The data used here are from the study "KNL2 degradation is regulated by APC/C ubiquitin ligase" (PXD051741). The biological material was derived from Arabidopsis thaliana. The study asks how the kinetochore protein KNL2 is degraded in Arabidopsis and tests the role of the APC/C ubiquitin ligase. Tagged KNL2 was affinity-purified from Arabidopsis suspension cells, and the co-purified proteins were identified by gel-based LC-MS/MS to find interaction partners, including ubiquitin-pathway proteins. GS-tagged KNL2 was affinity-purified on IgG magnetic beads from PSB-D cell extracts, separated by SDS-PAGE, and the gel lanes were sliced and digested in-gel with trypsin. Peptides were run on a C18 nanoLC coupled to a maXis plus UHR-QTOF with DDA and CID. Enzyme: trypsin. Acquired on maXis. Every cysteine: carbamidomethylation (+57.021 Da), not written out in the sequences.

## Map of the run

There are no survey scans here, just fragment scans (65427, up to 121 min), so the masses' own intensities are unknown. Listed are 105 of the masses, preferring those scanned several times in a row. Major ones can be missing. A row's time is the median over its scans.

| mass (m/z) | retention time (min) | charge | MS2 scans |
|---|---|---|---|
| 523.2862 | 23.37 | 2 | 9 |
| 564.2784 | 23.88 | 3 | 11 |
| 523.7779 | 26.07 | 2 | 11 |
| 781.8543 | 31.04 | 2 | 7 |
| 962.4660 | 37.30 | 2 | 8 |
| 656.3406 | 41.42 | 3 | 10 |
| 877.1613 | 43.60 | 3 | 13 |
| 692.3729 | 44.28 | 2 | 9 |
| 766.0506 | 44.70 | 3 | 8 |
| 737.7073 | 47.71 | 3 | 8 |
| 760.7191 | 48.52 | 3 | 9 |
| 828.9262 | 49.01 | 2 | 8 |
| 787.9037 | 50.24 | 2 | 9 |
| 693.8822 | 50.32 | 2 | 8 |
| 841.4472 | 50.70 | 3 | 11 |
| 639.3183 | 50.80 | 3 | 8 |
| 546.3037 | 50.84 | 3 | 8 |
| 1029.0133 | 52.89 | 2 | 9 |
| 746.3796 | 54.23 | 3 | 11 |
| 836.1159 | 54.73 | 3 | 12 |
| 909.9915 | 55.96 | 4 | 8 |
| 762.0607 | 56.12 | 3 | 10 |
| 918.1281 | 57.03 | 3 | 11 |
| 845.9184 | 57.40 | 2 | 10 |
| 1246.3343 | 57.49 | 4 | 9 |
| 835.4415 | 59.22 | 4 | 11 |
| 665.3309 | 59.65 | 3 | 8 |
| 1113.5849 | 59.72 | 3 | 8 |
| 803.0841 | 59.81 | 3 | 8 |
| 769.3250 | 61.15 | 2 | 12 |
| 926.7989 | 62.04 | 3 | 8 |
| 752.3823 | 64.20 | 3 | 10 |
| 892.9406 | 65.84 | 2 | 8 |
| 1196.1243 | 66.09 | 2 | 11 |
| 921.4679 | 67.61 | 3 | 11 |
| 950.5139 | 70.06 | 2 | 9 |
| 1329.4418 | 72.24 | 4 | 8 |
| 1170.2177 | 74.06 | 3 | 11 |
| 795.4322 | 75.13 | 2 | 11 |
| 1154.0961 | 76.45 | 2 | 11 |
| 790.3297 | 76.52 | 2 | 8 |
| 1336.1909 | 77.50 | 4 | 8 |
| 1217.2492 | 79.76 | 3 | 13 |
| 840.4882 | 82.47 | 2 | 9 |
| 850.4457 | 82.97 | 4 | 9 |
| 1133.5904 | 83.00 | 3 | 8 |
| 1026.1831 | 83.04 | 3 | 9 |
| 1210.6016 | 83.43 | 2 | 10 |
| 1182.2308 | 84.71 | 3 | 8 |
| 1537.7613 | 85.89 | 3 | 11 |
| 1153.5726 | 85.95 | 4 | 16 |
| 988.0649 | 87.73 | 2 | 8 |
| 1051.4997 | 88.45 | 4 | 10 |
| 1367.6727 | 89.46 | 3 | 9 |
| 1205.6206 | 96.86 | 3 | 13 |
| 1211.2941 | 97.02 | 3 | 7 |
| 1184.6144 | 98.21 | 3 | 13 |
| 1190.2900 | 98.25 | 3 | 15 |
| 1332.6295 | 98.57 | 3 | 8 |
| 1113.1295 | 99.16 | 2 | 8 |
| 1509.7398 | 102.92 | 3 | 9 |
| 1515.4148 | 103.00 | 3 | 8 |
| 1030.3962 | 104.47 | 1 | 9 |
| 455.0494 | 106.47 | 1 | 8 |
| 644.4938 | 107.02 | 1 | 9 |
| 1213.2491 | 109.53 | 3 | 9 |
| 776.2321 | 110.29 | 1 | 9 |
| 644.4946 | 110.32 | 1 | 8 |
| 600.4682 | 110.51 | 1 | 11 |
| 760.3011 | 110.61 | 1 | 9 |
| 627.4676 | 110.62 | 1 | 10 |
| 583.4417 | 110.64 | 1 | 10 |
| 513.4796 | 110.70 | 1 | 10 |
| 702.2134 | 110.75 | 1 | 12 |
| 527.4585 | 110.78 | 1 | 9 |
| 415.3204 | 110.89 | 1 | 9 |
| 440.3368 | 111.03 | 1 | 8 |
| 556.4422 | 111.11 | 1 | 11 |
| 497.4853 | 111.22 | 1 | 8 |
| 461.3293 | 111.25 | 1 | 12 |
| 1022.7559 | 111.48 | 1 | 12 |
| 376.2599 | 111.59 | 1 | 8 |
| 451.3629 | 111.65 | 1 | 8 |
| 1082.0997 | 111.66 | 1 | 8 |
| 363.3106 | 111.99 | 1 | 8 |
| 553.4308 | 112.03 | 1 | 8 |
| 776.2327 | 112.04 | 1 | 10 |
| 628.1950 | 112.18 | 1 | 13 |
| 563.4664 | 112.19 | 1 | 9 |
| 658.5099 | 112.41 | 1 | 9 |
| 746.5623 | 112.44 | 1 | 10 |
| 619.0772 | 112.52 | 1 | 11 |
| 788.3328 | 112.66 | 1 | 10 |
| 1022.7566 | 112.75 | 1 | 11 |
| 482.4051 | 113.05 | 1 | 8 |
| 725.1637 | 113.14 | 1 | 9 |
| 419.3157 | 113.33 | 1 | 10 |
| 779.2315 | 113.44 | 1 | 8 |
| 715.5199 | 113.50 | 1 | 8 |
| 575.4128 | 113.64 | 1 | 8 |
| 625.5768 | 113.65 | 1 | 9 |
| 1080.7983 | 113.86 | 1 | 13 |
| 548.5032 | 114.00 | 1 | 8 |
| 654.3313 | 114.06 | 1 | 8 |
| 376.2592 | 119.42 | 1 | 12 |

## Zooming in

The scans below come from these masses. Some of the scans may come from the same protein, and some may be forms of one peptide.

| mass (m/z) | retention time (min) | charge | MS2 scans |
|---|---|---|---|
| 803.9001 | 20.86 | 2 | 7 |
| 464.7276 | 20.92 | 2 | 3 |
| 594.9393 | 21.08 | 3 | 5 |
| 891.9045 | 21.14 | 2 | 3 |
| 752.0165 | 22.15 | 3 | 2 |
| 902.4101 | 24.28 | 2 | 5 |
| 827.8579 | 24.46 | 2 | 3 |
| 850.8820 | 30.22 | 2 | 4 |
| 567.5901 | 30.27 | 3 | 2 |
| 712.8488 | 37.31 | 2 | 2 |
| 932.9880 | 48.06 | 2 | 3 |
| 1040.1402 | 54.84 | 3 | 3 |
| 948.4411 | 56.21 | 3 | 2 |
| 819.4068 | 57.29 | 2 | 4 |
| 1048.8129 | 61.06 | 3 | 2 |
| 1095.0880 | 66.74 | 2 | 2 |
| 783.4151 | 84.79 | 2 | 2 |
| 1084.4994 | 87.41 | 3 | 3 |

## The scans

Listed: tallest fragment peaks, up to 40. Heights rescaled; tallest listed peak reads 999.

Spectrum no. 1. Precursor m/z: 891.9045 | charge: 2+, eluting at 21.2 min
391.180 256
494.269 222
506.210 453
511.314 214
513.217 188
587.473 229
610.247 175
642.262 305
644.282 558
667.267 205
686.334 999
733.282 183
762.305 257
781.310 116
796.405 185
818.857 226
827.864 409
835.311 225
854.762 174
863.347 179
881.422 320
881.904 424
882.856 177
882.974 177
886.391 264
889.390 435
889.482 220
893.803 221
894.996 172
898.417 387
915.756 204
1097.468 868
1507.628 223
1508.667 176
Peptide candidates:
- KLAEEDPDEIHDDEK, high
Peak labels: 391.18 (y(3)), 506.21 (y(4)), 686.33 (b(6)), 762.31 (y(13)-18^2+), 818.86 (b(14)^2+), 827.86 (y(14)^2+), 898.42 (b(8)), 1097.47 (y(9)), 1507.63 (b(13))

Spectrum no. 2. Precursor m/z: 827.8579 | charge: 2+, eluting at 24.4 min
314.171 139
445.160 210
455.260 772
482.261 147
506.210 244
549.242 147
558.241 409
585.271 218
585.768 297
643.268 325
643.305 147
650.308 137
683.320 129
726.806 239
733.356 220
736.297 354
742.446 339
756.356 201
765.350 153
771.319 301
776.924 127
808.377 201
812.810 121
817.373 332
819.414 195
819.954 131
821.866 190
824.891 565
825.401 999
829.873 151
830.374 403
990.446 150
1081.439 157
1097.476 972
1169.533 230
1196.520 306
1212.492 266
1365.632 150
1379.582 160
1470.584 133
Against scan 1, this peptide measures about 128.09 Da lighter. Recurring here: scan 1's y(4) and y(9). Moved by the same mass: scan 1's b(6) to 558.24 (b(5) here).
Peptide candidates:
- LAEEDPDEIHDDEK, high
Peak labels: 314.17 (b(3)), 445.16 (int. AEED), 506.21 (y(4)), 549.24 (y(9)^2+), 558.24 (b(5)), 643.27 (y(5)), 756.36 (y(6)), 771.32 (y(13)^2+), 1097.48 (y(9)), 1212.49 (y(10)), 1470.58 (y(12))

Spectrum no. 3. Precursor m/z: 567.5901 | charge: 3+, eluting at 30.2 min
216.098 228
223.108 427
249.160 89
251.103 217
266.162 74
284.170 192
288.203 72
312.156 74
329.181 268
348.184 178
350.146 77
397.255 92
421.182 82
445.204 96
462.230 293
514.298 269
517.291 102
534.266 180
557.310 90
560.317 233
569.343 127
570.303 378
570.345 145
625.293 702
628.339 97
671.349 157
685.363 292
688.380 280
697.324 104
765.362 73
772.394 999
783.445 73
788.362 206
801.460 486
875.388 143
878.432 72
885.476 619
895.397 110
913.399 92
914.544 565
Peptide candidates:
- APHDLYESYYNSNK, high
Peak labels: 223.11 (y(4)-17^2+), 348.18 (y(3)), 350.15 (int. PHD), 421.18 (b(4)), 445.20 (y(4)-17), 462.23 (y(4)), 534.27 (b(5)), 625.29 (y(5)), 697.32 (b(6)), 788.36 (y(6)), 875.39 (y(7)), 895.40 (b(8)-18), 913.40 (b(8))
Apparently also in the isolation window: SYLSGNPEIR/2 at m/z 568.29, with 251.10 (b(2)), 288.20 (y(2)), 514.30 (y(4)), 628.34 (y(5)), 685.36 (y(6)), 772.39 (y(7)), 885.48 (y(8))

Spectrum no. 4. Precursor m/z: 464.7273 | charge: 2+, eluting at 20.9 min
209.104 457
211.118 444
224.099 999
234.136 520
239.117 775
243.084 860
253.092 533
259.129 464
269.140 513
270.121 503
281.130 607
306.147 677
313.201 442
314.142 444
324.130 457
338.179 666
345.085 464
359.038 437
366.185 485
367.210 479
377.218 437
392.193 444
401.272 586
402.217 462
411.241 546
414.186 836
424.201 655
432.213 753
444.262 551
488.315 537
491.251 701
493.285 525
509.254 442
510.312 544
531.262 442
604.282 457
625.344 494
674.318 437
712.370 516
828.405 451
Peptide candidates:
- TDSDVVHR, medium
Peak labels: 411.24 (y(3)), 493.29 (y(4)-17), 510.31 (y(4)), 625.34 (y(5)), 712.37 (y(6))

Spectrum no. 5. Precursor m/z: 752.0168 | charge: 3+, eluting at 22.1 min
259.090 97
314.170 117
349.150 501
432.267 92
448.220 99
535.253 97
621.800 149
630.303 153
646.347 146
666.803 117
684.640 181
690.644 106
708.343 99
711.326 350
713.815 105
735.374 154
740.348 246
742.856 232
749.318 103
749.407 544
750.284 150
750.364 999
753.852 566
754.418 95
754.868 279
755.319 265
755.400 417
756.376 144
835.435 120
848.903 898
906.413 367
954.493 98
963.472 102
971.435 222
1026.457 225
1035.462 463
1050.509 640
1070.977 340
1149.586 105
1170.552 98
Against scan 2, the neutral mass is about 599.33 Da heavier. The peaks in common include that scan's b(3). Shifted by that mass, divided by the ion's charge: scan 2's y(9)^2+ to 848.90 (y(14)^2+ here), y(13)^2+ to 1070.98 (y(18)^2+ here).
Peptide candidates:
- LAEEDPDEIHDDEKKDVEK, fairly high
Peak labels: 314.17 (b(3)), 621.80 (y(10)^2+), 690.64 (y(17)^3+), 848.90 (y(14)^2+), 906.41 (y(15)^2+), 1026.46 (y(17)-18^2+), 1035.46 (y(17)^2+), 1070.98 (y(18)^2+)

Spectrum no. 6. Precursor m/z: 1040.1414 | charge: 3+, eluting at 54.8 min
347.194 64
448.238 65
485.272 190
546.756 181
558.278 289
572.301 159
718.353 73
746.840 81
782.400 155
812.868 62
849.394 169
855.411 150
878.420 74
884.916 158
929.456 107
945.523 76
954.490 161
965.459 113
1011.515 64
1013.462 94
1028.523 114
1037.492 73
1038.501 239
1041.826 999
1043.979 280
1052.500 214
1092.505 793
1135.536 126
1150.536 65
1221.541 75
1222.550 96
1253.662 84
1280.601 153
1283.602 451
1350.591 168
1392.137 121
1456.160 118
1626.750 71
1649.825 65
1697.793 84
Peptide candidates:
- SGLNISPDAVADEEVEAAEEPETSEATETK, fairly high
Peak labels: 485.27 (b(5)), 546.76 (y(10)^2+), 572.30 (b(6)), 746.84 (y(14)^2+), 954.49 (b(10)), 1092.51 (y(10)), 1221.54 (y(11)), 1222.55 (y(11) isotope), 1350.59 (y(12)), 1626.75 (b(16)), 1697.79 (b(17))

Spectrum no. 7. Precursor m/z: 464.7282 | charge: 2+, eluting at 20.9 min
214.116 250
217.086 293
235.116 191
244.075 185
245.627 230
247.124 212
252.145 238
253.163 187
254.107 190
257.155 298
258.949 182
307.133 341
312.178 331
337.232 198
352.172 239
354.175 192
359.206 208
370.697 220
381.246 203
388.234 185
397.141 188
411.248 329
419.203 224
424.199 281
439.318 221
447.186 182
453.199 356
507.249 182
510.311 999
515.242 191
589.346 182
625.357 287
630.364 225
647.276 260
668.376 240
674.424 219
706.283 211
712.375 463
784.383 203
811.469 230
Peptide candidates:
- TDSDVVHR, high
Peak labels: 312.18 (y(2)), 411.25 (y(3)), 510.31 (y(4)), 712.38 (y(6))

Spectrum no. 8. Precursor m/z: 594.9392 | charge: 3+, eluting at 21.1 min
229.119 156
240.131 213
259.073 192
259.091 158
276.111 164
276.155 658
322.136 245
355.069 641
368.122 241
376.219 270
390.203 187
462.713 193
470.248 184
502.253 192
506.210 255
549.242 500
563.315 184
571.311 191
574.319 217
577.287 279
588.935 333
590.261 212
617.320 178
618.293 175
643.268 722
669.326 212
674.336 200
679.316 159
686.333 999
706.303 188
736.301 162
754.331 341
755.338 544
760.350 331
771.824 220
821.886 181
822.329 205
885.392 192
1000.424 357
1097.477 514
The same neutral mass as scan 1, at another charge and at about the same time. Shared peaks include that scan's b(6), y(4) and y(9).
Peptide candidates:
- KLAEEDPDEIHDDEK, high
Peak labels: 259.09 (int. EE), 276.16 (y(2)), 322.14 (y(5)^2+), 368.12 (int. HDD), 506.21 (y(4)), 549.24 (y(9)^2+), 571.31 (b(5)), 588.94 (prec-18^3+), 643.27 (y(5)), 686.33 (b(6)), 754.33 (b(13)^2+), 885.39 (y(7)), 1000.42 (y(8)), 1097.48 (y(9))

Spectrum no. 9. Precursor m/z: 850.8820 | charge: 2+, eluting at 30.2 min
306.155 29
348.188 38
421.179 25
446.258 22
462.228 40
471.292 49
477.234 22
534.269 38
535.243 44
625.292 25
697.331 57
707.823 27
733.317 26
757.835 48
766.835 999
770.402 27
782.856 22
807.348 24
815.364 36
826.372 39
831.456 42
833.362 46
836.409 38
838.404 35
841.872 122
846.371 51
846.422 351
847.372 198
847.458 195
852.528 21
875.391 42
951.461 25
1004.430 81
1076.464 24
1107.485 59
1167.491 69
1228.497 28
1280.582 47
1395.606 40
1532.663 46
Same neutral mass as scan 3, in a different charge state and at about the same time. The peaks in common include that scan's b(4), b(5), b(6), y(3), y(4), y(5) and y(7).
Peptide candidates:
- APHDLYESYYNSNK, high
Peak labels: 306.16 (b(3)), 348.19 (y(3)), 421.18 (b(4)), 462.23 (y(4)), 534.27 (b(5)), 625.29 (y(5)), 697.33 (b(6)), 757.84 (y(12)-18^2+), 766.84 (y(12)^2+), 815.36 (y(13)^2+), 826.37 (b(7)), 841.87 (prec-18^2+), 875.39 (y(7)), 1004.43 (y(8)), 1076.46 (b(9)), 1167.49 (y(9)), 1280.58 (y(10)), 1395.61 (y(11)), 1532.66 (y(12))

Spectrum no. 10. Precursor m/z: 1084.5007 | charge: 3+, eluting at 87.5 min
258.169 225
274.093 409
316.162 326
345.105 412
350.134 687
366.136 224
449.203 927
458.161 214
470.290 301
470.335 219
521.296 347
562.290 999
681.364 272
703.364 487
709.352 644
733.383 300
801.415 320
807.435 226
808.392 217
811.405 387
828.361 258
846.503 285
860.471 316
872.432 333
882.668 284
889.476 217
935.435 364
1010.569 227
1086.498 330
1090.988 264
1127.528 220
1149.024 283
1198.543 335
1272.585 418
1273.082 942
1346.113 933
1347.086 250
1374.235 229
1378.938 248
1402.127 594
Peptide candidates:
- GYEVIFFTDPVDEYLMQYLMDYEDKK, low
Peak labels: 350.13 (b(3)), 449.20 (b(4)), 562.29 (b(5)), 681.36 (a(6)), 709.35 (b(6)), 1198.54 (y(19)^2+), 1402.13 (y(22)^2+)

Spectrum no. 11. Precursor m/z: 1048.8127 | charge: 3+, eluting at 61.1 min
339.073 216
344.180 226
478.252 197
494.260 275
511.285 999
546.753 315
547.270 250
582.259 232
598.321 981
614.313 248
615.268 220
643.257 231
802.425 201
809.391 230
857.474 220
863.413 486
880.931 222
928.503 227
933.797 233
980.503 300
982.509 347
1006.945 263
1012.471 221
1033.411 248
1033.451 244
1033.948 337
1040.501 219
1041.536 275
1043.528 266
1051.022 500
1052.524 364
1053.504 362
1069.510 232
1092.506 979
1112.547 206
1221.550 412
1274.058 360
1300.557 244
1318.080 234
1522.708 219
Peptide candidates:
- (+26)-SGLNISPDAVADEEVEAAEEPETSEATETK, very low
Peak labels: 478.25 (y(4)), 494.26 (b(5)-17), 511.29 (b(5)), 546.75 (y(10)^2+), 598.32 (b(6)), 980.50 (b(10)), 1092.51 (y(10)), 1221.55 (y(11)), 1274.06 (y(24)^2+)

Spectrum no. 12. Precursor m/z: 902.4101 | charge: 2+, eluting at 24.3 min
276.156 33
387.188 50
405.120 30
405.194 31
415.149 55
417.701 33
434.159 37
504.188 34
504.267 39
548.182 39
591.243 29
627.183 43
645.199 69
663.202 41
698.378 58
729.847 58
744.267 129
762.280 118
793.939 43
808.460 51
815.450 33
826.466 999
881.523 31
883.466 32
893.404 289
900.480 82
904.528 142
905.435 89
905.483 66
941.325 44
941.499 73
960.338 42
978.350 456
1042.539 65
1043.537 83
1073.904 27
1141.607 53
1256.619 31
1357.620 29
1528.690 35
Peptide candidates:
- EESSDDVTDPPKVEEK, high
Peak labels: 276.16 (y(2)), 387.19 (y(3)-18), 405.19 (y(3)), 415.15 (b(4)-18), 504.27 (y(4)), 548.18 (b(5)), 645.20 (b(6)-18), 663.20 (b(6)), 729.85 (y(13)^2+), 744.27 (b(7)-18), 762.28 (b(7)), 808.46 (y(7)-18), 826.47 (y(7)), 893.40 (prec-18^2+), 941.50 (y(8)), 960.34 (b(9)-18), 978.35 (b(9)), 1042.54 (y(9)), 1043.54 (y(9) isotope), 1141.61 (y(10)), 1256.62 (y(11)), 1528.69 (b(14))

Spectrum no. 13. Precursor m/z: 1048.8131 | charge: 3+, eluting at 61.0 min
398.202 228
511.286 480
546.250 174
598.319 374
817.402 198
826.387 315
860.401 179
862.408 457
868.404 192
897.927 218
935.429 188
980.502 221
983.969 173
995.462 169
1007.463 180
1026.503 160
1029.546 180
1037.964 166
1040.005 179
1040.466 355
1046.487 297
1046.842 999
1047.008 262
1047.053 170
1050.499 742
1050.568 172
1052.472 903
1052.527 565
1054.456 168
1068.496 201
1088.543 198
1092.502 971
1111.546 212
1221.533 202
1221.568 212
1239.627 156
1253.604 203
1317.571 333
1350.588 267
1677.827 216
Peptide candidates:
- (+26)-SGLNISPDAVADEEVEAAEEPETSEATETK, low
Peak labels: 398.20 (b(4)), 511.29 (b(5)), 598.32 (b(6)), 980.50 (b(10)), 1092.50 (y(10)), 1317.57 (y(25)^2+), 1350.59 (y(12))

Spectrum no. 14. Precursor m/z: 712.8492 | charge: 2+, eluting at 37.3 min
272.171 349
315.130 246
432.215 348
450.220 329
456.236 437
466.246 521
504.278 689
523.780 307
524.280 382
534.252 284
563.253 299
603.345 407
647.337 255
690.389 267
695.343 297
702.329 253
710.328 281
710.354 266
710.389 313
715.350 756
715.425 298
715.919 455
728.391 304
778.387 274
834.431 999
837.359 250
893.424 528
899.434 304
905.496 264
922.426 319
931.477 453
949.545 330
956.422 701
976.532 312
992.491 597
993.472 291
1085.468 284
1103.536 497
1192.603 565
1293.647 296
Peptide candidates:
- MTSLVDNTLSESK, high
Peak labels: 432.22 (y(4)-18), 450.22 (y(4)), 647.34 (y(12)^2+), 778.39 (y(7)), 893.42 (y(8)), 992.49 (y(9)), 1192.60 (y(11)), 1293.65 (y(12))

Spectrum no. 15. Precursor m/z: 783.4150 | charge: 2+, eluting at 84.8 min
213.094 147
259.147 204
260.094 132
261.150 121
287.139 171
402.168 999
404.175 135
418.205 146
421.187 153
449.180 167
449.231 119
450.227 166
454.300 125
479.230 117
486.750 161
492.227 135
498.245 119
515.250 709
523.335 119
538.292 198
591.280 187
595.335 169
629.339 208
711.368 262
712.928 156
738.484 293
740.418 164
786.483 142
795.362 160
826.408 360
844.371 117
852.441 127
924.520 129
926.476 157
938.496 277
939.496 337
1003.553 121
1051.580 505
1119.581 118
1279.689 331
Peptide candidates:
- (+26)-LM(ox)DIIINSLYSNK, low
Peak labels: 259.15 (a(2)), 287.14 (b(2)), 402.17 (b(3)), 454.30 (int. IIIN), 515.25 (b(4)), 711.37 (y(6)), 938.50 (y(8)), 1051.58 (y(9)), 1279.69 (y(11))

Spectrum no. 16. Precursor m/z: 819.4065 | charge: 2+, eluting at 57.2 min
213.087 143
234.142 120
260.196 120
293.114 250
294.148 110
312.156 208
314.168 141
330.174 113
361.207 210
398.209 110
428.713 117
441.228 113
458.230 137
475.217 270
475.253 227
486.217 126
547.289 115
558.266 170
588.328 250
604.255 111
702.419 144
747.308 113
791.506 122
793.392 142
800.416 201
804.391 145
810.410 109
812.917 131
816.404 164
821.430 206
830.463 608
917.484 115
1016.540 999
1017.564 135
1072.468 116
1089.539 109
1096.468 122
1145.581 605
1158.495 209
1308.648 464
Peptide candidates:
- ETVYEWELLNDVK, high
Peak labels: 213.09 (b(2)-18), 293.11 (int. YE), 312.16 (b(3)-18), 361.21 (y(3)), 458.23 (y(4)-17), 475.22 (b(4)-18), 475.25 (y(4)), 588.33 (y(5)), 604.26 (b(5)-18), 810.41 (prec-18^2+), 830.46 (y(7)), 1016.54 (y(8)), 1145.58 (y(9)), 1308.65 (y(10))

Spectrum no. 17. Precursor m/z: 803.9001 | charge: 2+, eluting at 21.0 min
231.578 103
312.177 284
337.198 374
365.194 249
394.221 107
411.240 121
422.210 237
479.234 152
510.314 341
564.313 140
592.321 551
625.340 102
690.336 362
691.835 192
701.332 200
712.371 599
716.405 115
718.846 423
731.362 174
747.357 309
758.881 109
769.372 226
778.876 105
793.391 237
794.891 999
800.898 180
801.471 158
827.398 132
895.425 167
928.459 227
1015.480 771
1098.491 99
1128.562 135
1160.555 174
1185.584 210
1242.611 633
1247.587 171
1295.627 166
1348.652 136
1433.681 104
Relative to scan 7, the neutral mass is about 678.34 Da heavier. Shared peaks include that scan's y(2), y(4) and y(6).
Peptide candidates:
- IGGHGGLSTDSDVVHR, high
Peak labels: 312.18 (y(2)), 337.20 (a(4)), 365.19 (b(4)), 394.22 (y(3)-17), 422.21 (b(5)), 479.23 (b(6)), 510.31 (y(4)), 592.32 (b(7)), 625.34 (y(5)), 690.34 (y(13)^2+), 712.37 (y(6)), 718.85 (y(14)^2+), 747.36 (y(15)^2+), 794.89 (prec-18^2+), 827.40 (y(7)), 895.43 (b(10)), 1015.48 (y(9)), 1128.56 (y(10)), 1185.58 (y(11)), 1242.61 (y(12)), 1295.63 (b(14))

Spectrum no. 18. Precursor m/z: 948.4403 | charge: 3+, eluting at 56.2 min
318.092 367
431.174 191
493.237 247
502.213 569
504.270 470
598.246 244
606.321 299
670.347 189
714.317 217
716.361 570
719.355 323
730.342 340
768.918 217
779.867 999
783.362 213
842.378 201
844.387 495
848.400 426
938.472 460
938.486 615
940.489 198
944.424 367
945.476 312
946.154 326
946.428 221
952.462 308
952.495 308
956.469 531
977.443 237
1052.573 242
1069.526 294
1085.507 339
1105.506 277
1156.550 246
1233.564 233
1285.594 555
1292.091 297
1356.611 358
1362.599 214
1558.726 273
Peptide candidates:
- SDDLAGGLNIEAEPVEQQEENTKDEL, high
Peak labels: 318.09 (b(3)), 431.17 (b(4)), 502.21 (b(5)), 504.27 (y(4)), 598.25 (b(7)-18), 719.36 (y(6)), 779.87 (y(13)^2+), 844.39 (y(14)^2+), 848.40 (y(7)), 938.47 (b(10)-18), 944.42 (y(16)^2+), 956.47 (b(10)), 977.44 (y(8)), 1085.51 (b(11)), 1105.51 (y(9)), 1156.55 (b(12)), 1233.56 (y(10)), 1285.59 (b(13)), 1292.09 (b(24)^2+), 1356.61 (b(25)^2+), 1362.60 (y(11)), 1558.73 (y(13))

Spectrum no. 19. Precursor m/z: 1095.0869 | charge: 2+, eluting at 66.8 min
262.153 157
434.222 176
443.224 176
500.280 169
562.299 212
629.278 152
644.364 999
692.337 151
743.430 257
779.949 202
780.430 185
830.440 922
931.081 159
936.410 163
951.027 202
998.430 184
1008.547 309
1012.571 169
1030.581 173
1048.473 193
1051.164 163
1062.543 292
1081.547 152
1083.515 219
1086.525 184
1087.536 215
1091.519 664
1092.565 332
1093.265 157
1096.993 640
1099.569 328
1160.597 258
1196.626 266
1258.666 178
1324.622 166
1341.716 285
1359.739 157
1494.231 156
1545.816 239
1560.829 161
Peptide candidates:
- AIITGSSLSTVESLWPIETGK, fairly high
Peak labels: 434.22 (y(4)), 644.36 (y(6)), 743.43 (b(8)), 780.43 (y(14)^2+), 830.44 (y(7)), 1012.57 (b(11)-18), 1030.58 (b(11)), 1258.67 (y(11)), 1341.72 (b(14)-18), 1359.74 (b(14)), 1545.82 (b(15))

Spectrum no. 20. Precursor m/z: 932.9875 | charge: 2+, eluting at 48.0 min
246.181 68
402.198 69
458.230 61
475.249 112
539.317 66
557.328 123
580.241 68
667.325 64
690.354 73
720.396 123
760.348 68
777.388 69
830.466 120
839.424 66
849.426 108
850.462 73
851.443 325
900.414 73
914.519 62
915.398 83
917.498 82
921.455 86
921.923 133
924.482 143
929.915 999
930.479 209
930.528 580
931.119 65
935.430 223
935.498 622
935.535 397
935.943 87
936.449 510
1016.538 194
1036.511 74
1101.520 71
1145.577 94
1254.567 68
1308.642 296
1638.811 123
Compared with scan 16, this peptide measures about 227.16 Da heavier. The peaks in common include that scan's y(4), y(7), y(8), y(9) and y(10).
Peptide candidates:
- VKETVYEWELLNDVK, fairly high
Peak labels: 246.18 (y(2)), 458.23 (y(4)-17), 475.25 (y(4)), 539.32 (b(5)-18), 557.33 (b(5)), 720.40 (b(6)), 830.47 (y(7)), 849.43 (b(7)), 924.48 (prec-17^2+), 1016.54 (y(8)), 1145.58 (y(9)), 1308.64 (y(10))

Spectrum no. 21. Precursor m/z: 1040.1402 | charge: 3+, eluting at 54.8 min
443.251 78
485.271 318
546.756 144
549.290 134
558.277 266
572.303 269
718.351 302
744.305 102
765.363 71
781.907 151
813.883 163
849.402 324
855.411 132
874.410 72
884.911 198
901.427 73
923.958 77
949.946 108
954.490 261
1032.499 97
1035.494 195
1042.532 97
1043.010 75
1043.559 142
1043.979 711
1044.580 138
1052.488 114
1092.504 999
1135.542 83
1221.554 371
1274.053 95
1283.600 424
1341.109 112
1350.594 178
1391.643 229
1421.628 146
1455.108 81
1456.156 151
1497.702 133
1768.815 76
The same precursor as scan 6 and at about the same time. The peaks in common include that scan's b(5), b(6), b(10), y(10), y(10)^2+, y(11) and y(12).
Peptide candidates:
- SGLNISPDAVADEEVEAAEEPETSEATETK, fairly high
Peak labels: 485.27 (b(5)), 546.76 (y(10)^2+), 549.29 (y(5)), 572.30 (b(6)), 765.36 (y(7)), 855.41 (b(9)), 954.49 (b(10)), 1092.50 (y(10)), 1221.55 (y(11)), 1274.05 (y(24)^2+), 1350.59 (y(12)), 1421.63 (y(13)), 1497.70 (b(15)), 1768.82 (b(18))

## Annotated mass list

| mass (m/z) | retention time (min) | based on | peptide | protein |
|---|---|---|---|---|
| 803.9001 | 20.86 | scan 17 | IGGHGGLSTDSDVVHR | HSP90-7 |
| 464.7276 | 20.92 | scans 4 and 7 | TDSDVVHR | HSP90-7 |
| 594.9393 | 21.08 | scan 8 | KLAEEDPDEIHDDEK | HSP90-7 |
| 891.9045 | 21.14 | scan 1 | KLAEEDPDEIHDDEK | HSP90-7 |
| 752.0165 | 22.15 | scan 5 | LAEEDPDEIHDDEKKDVEK | HSP90-7 |
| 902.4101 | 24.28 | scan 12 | EESSDDVTDPPKVEEK | HSP90-7 |
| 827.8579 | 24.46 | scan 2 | LAEEDPDEIHDDEK | HSP90-7 |
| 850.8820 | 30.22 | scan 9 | APHDLYESYYNSNK | HSP90-7 |
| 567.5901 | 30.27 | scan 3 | APHDLYESYYNSNK | HSP90-7 |
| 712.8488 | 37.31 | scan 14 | MTSLVDNTLSESK | At5g58410 |
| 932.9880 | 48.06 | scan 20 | VKETVYEWELLNDVK | HSP90-7 |
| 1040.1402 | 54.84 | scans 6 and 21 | SGLNISPDAVADEEVEAAEEPETSEATETK | a variant or close relative of HSP90-7 |
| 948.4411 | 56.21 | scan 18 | SDDLAGGLNIEAEPVEQQEENTKDEL | HSP90-7 |
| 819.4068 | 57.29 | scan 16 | ETVYEWELLNDVK | HSP90-7 |
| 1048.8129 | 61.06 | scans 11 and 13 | (+26)-SGLNISPDAVADEEVEAAEEPETSEATETK (only a guess) | a variant or close relative of HSP90-7, if the peptide is right |
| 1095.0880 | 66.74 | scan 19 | AIITGSSLSTVESLWPIETGK | At5g58410 |
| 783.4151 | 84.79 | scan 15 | (+26)-LM(ox)DIIINSLYSNK (only a guess) | HSP90-7, if the peptide is right |
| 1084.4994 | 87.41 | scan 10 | GYEVIFFTDPVDEYLMQYLMDYEDKK (uncertain) | HSP90-7, if the peptide is right |

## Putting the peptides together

- Scans 1, 2, 3, 5, 6, 7, 8, 9, 12, 16, 17, 18, 20 and 21: 11 peptides of Endoplasmin homolog (HSP90-7, Q9STX5) or of its close relatives. Scans 4, 10, 11, 13 and 15 may belong here too.
- Scans 14 and 19: 2 peptides of E3 ubiquitin-protein ligase listerin (At5g58410, Q9FGI1). These scans cover residues 875-887 and 1646-1666 of its 1873 residues.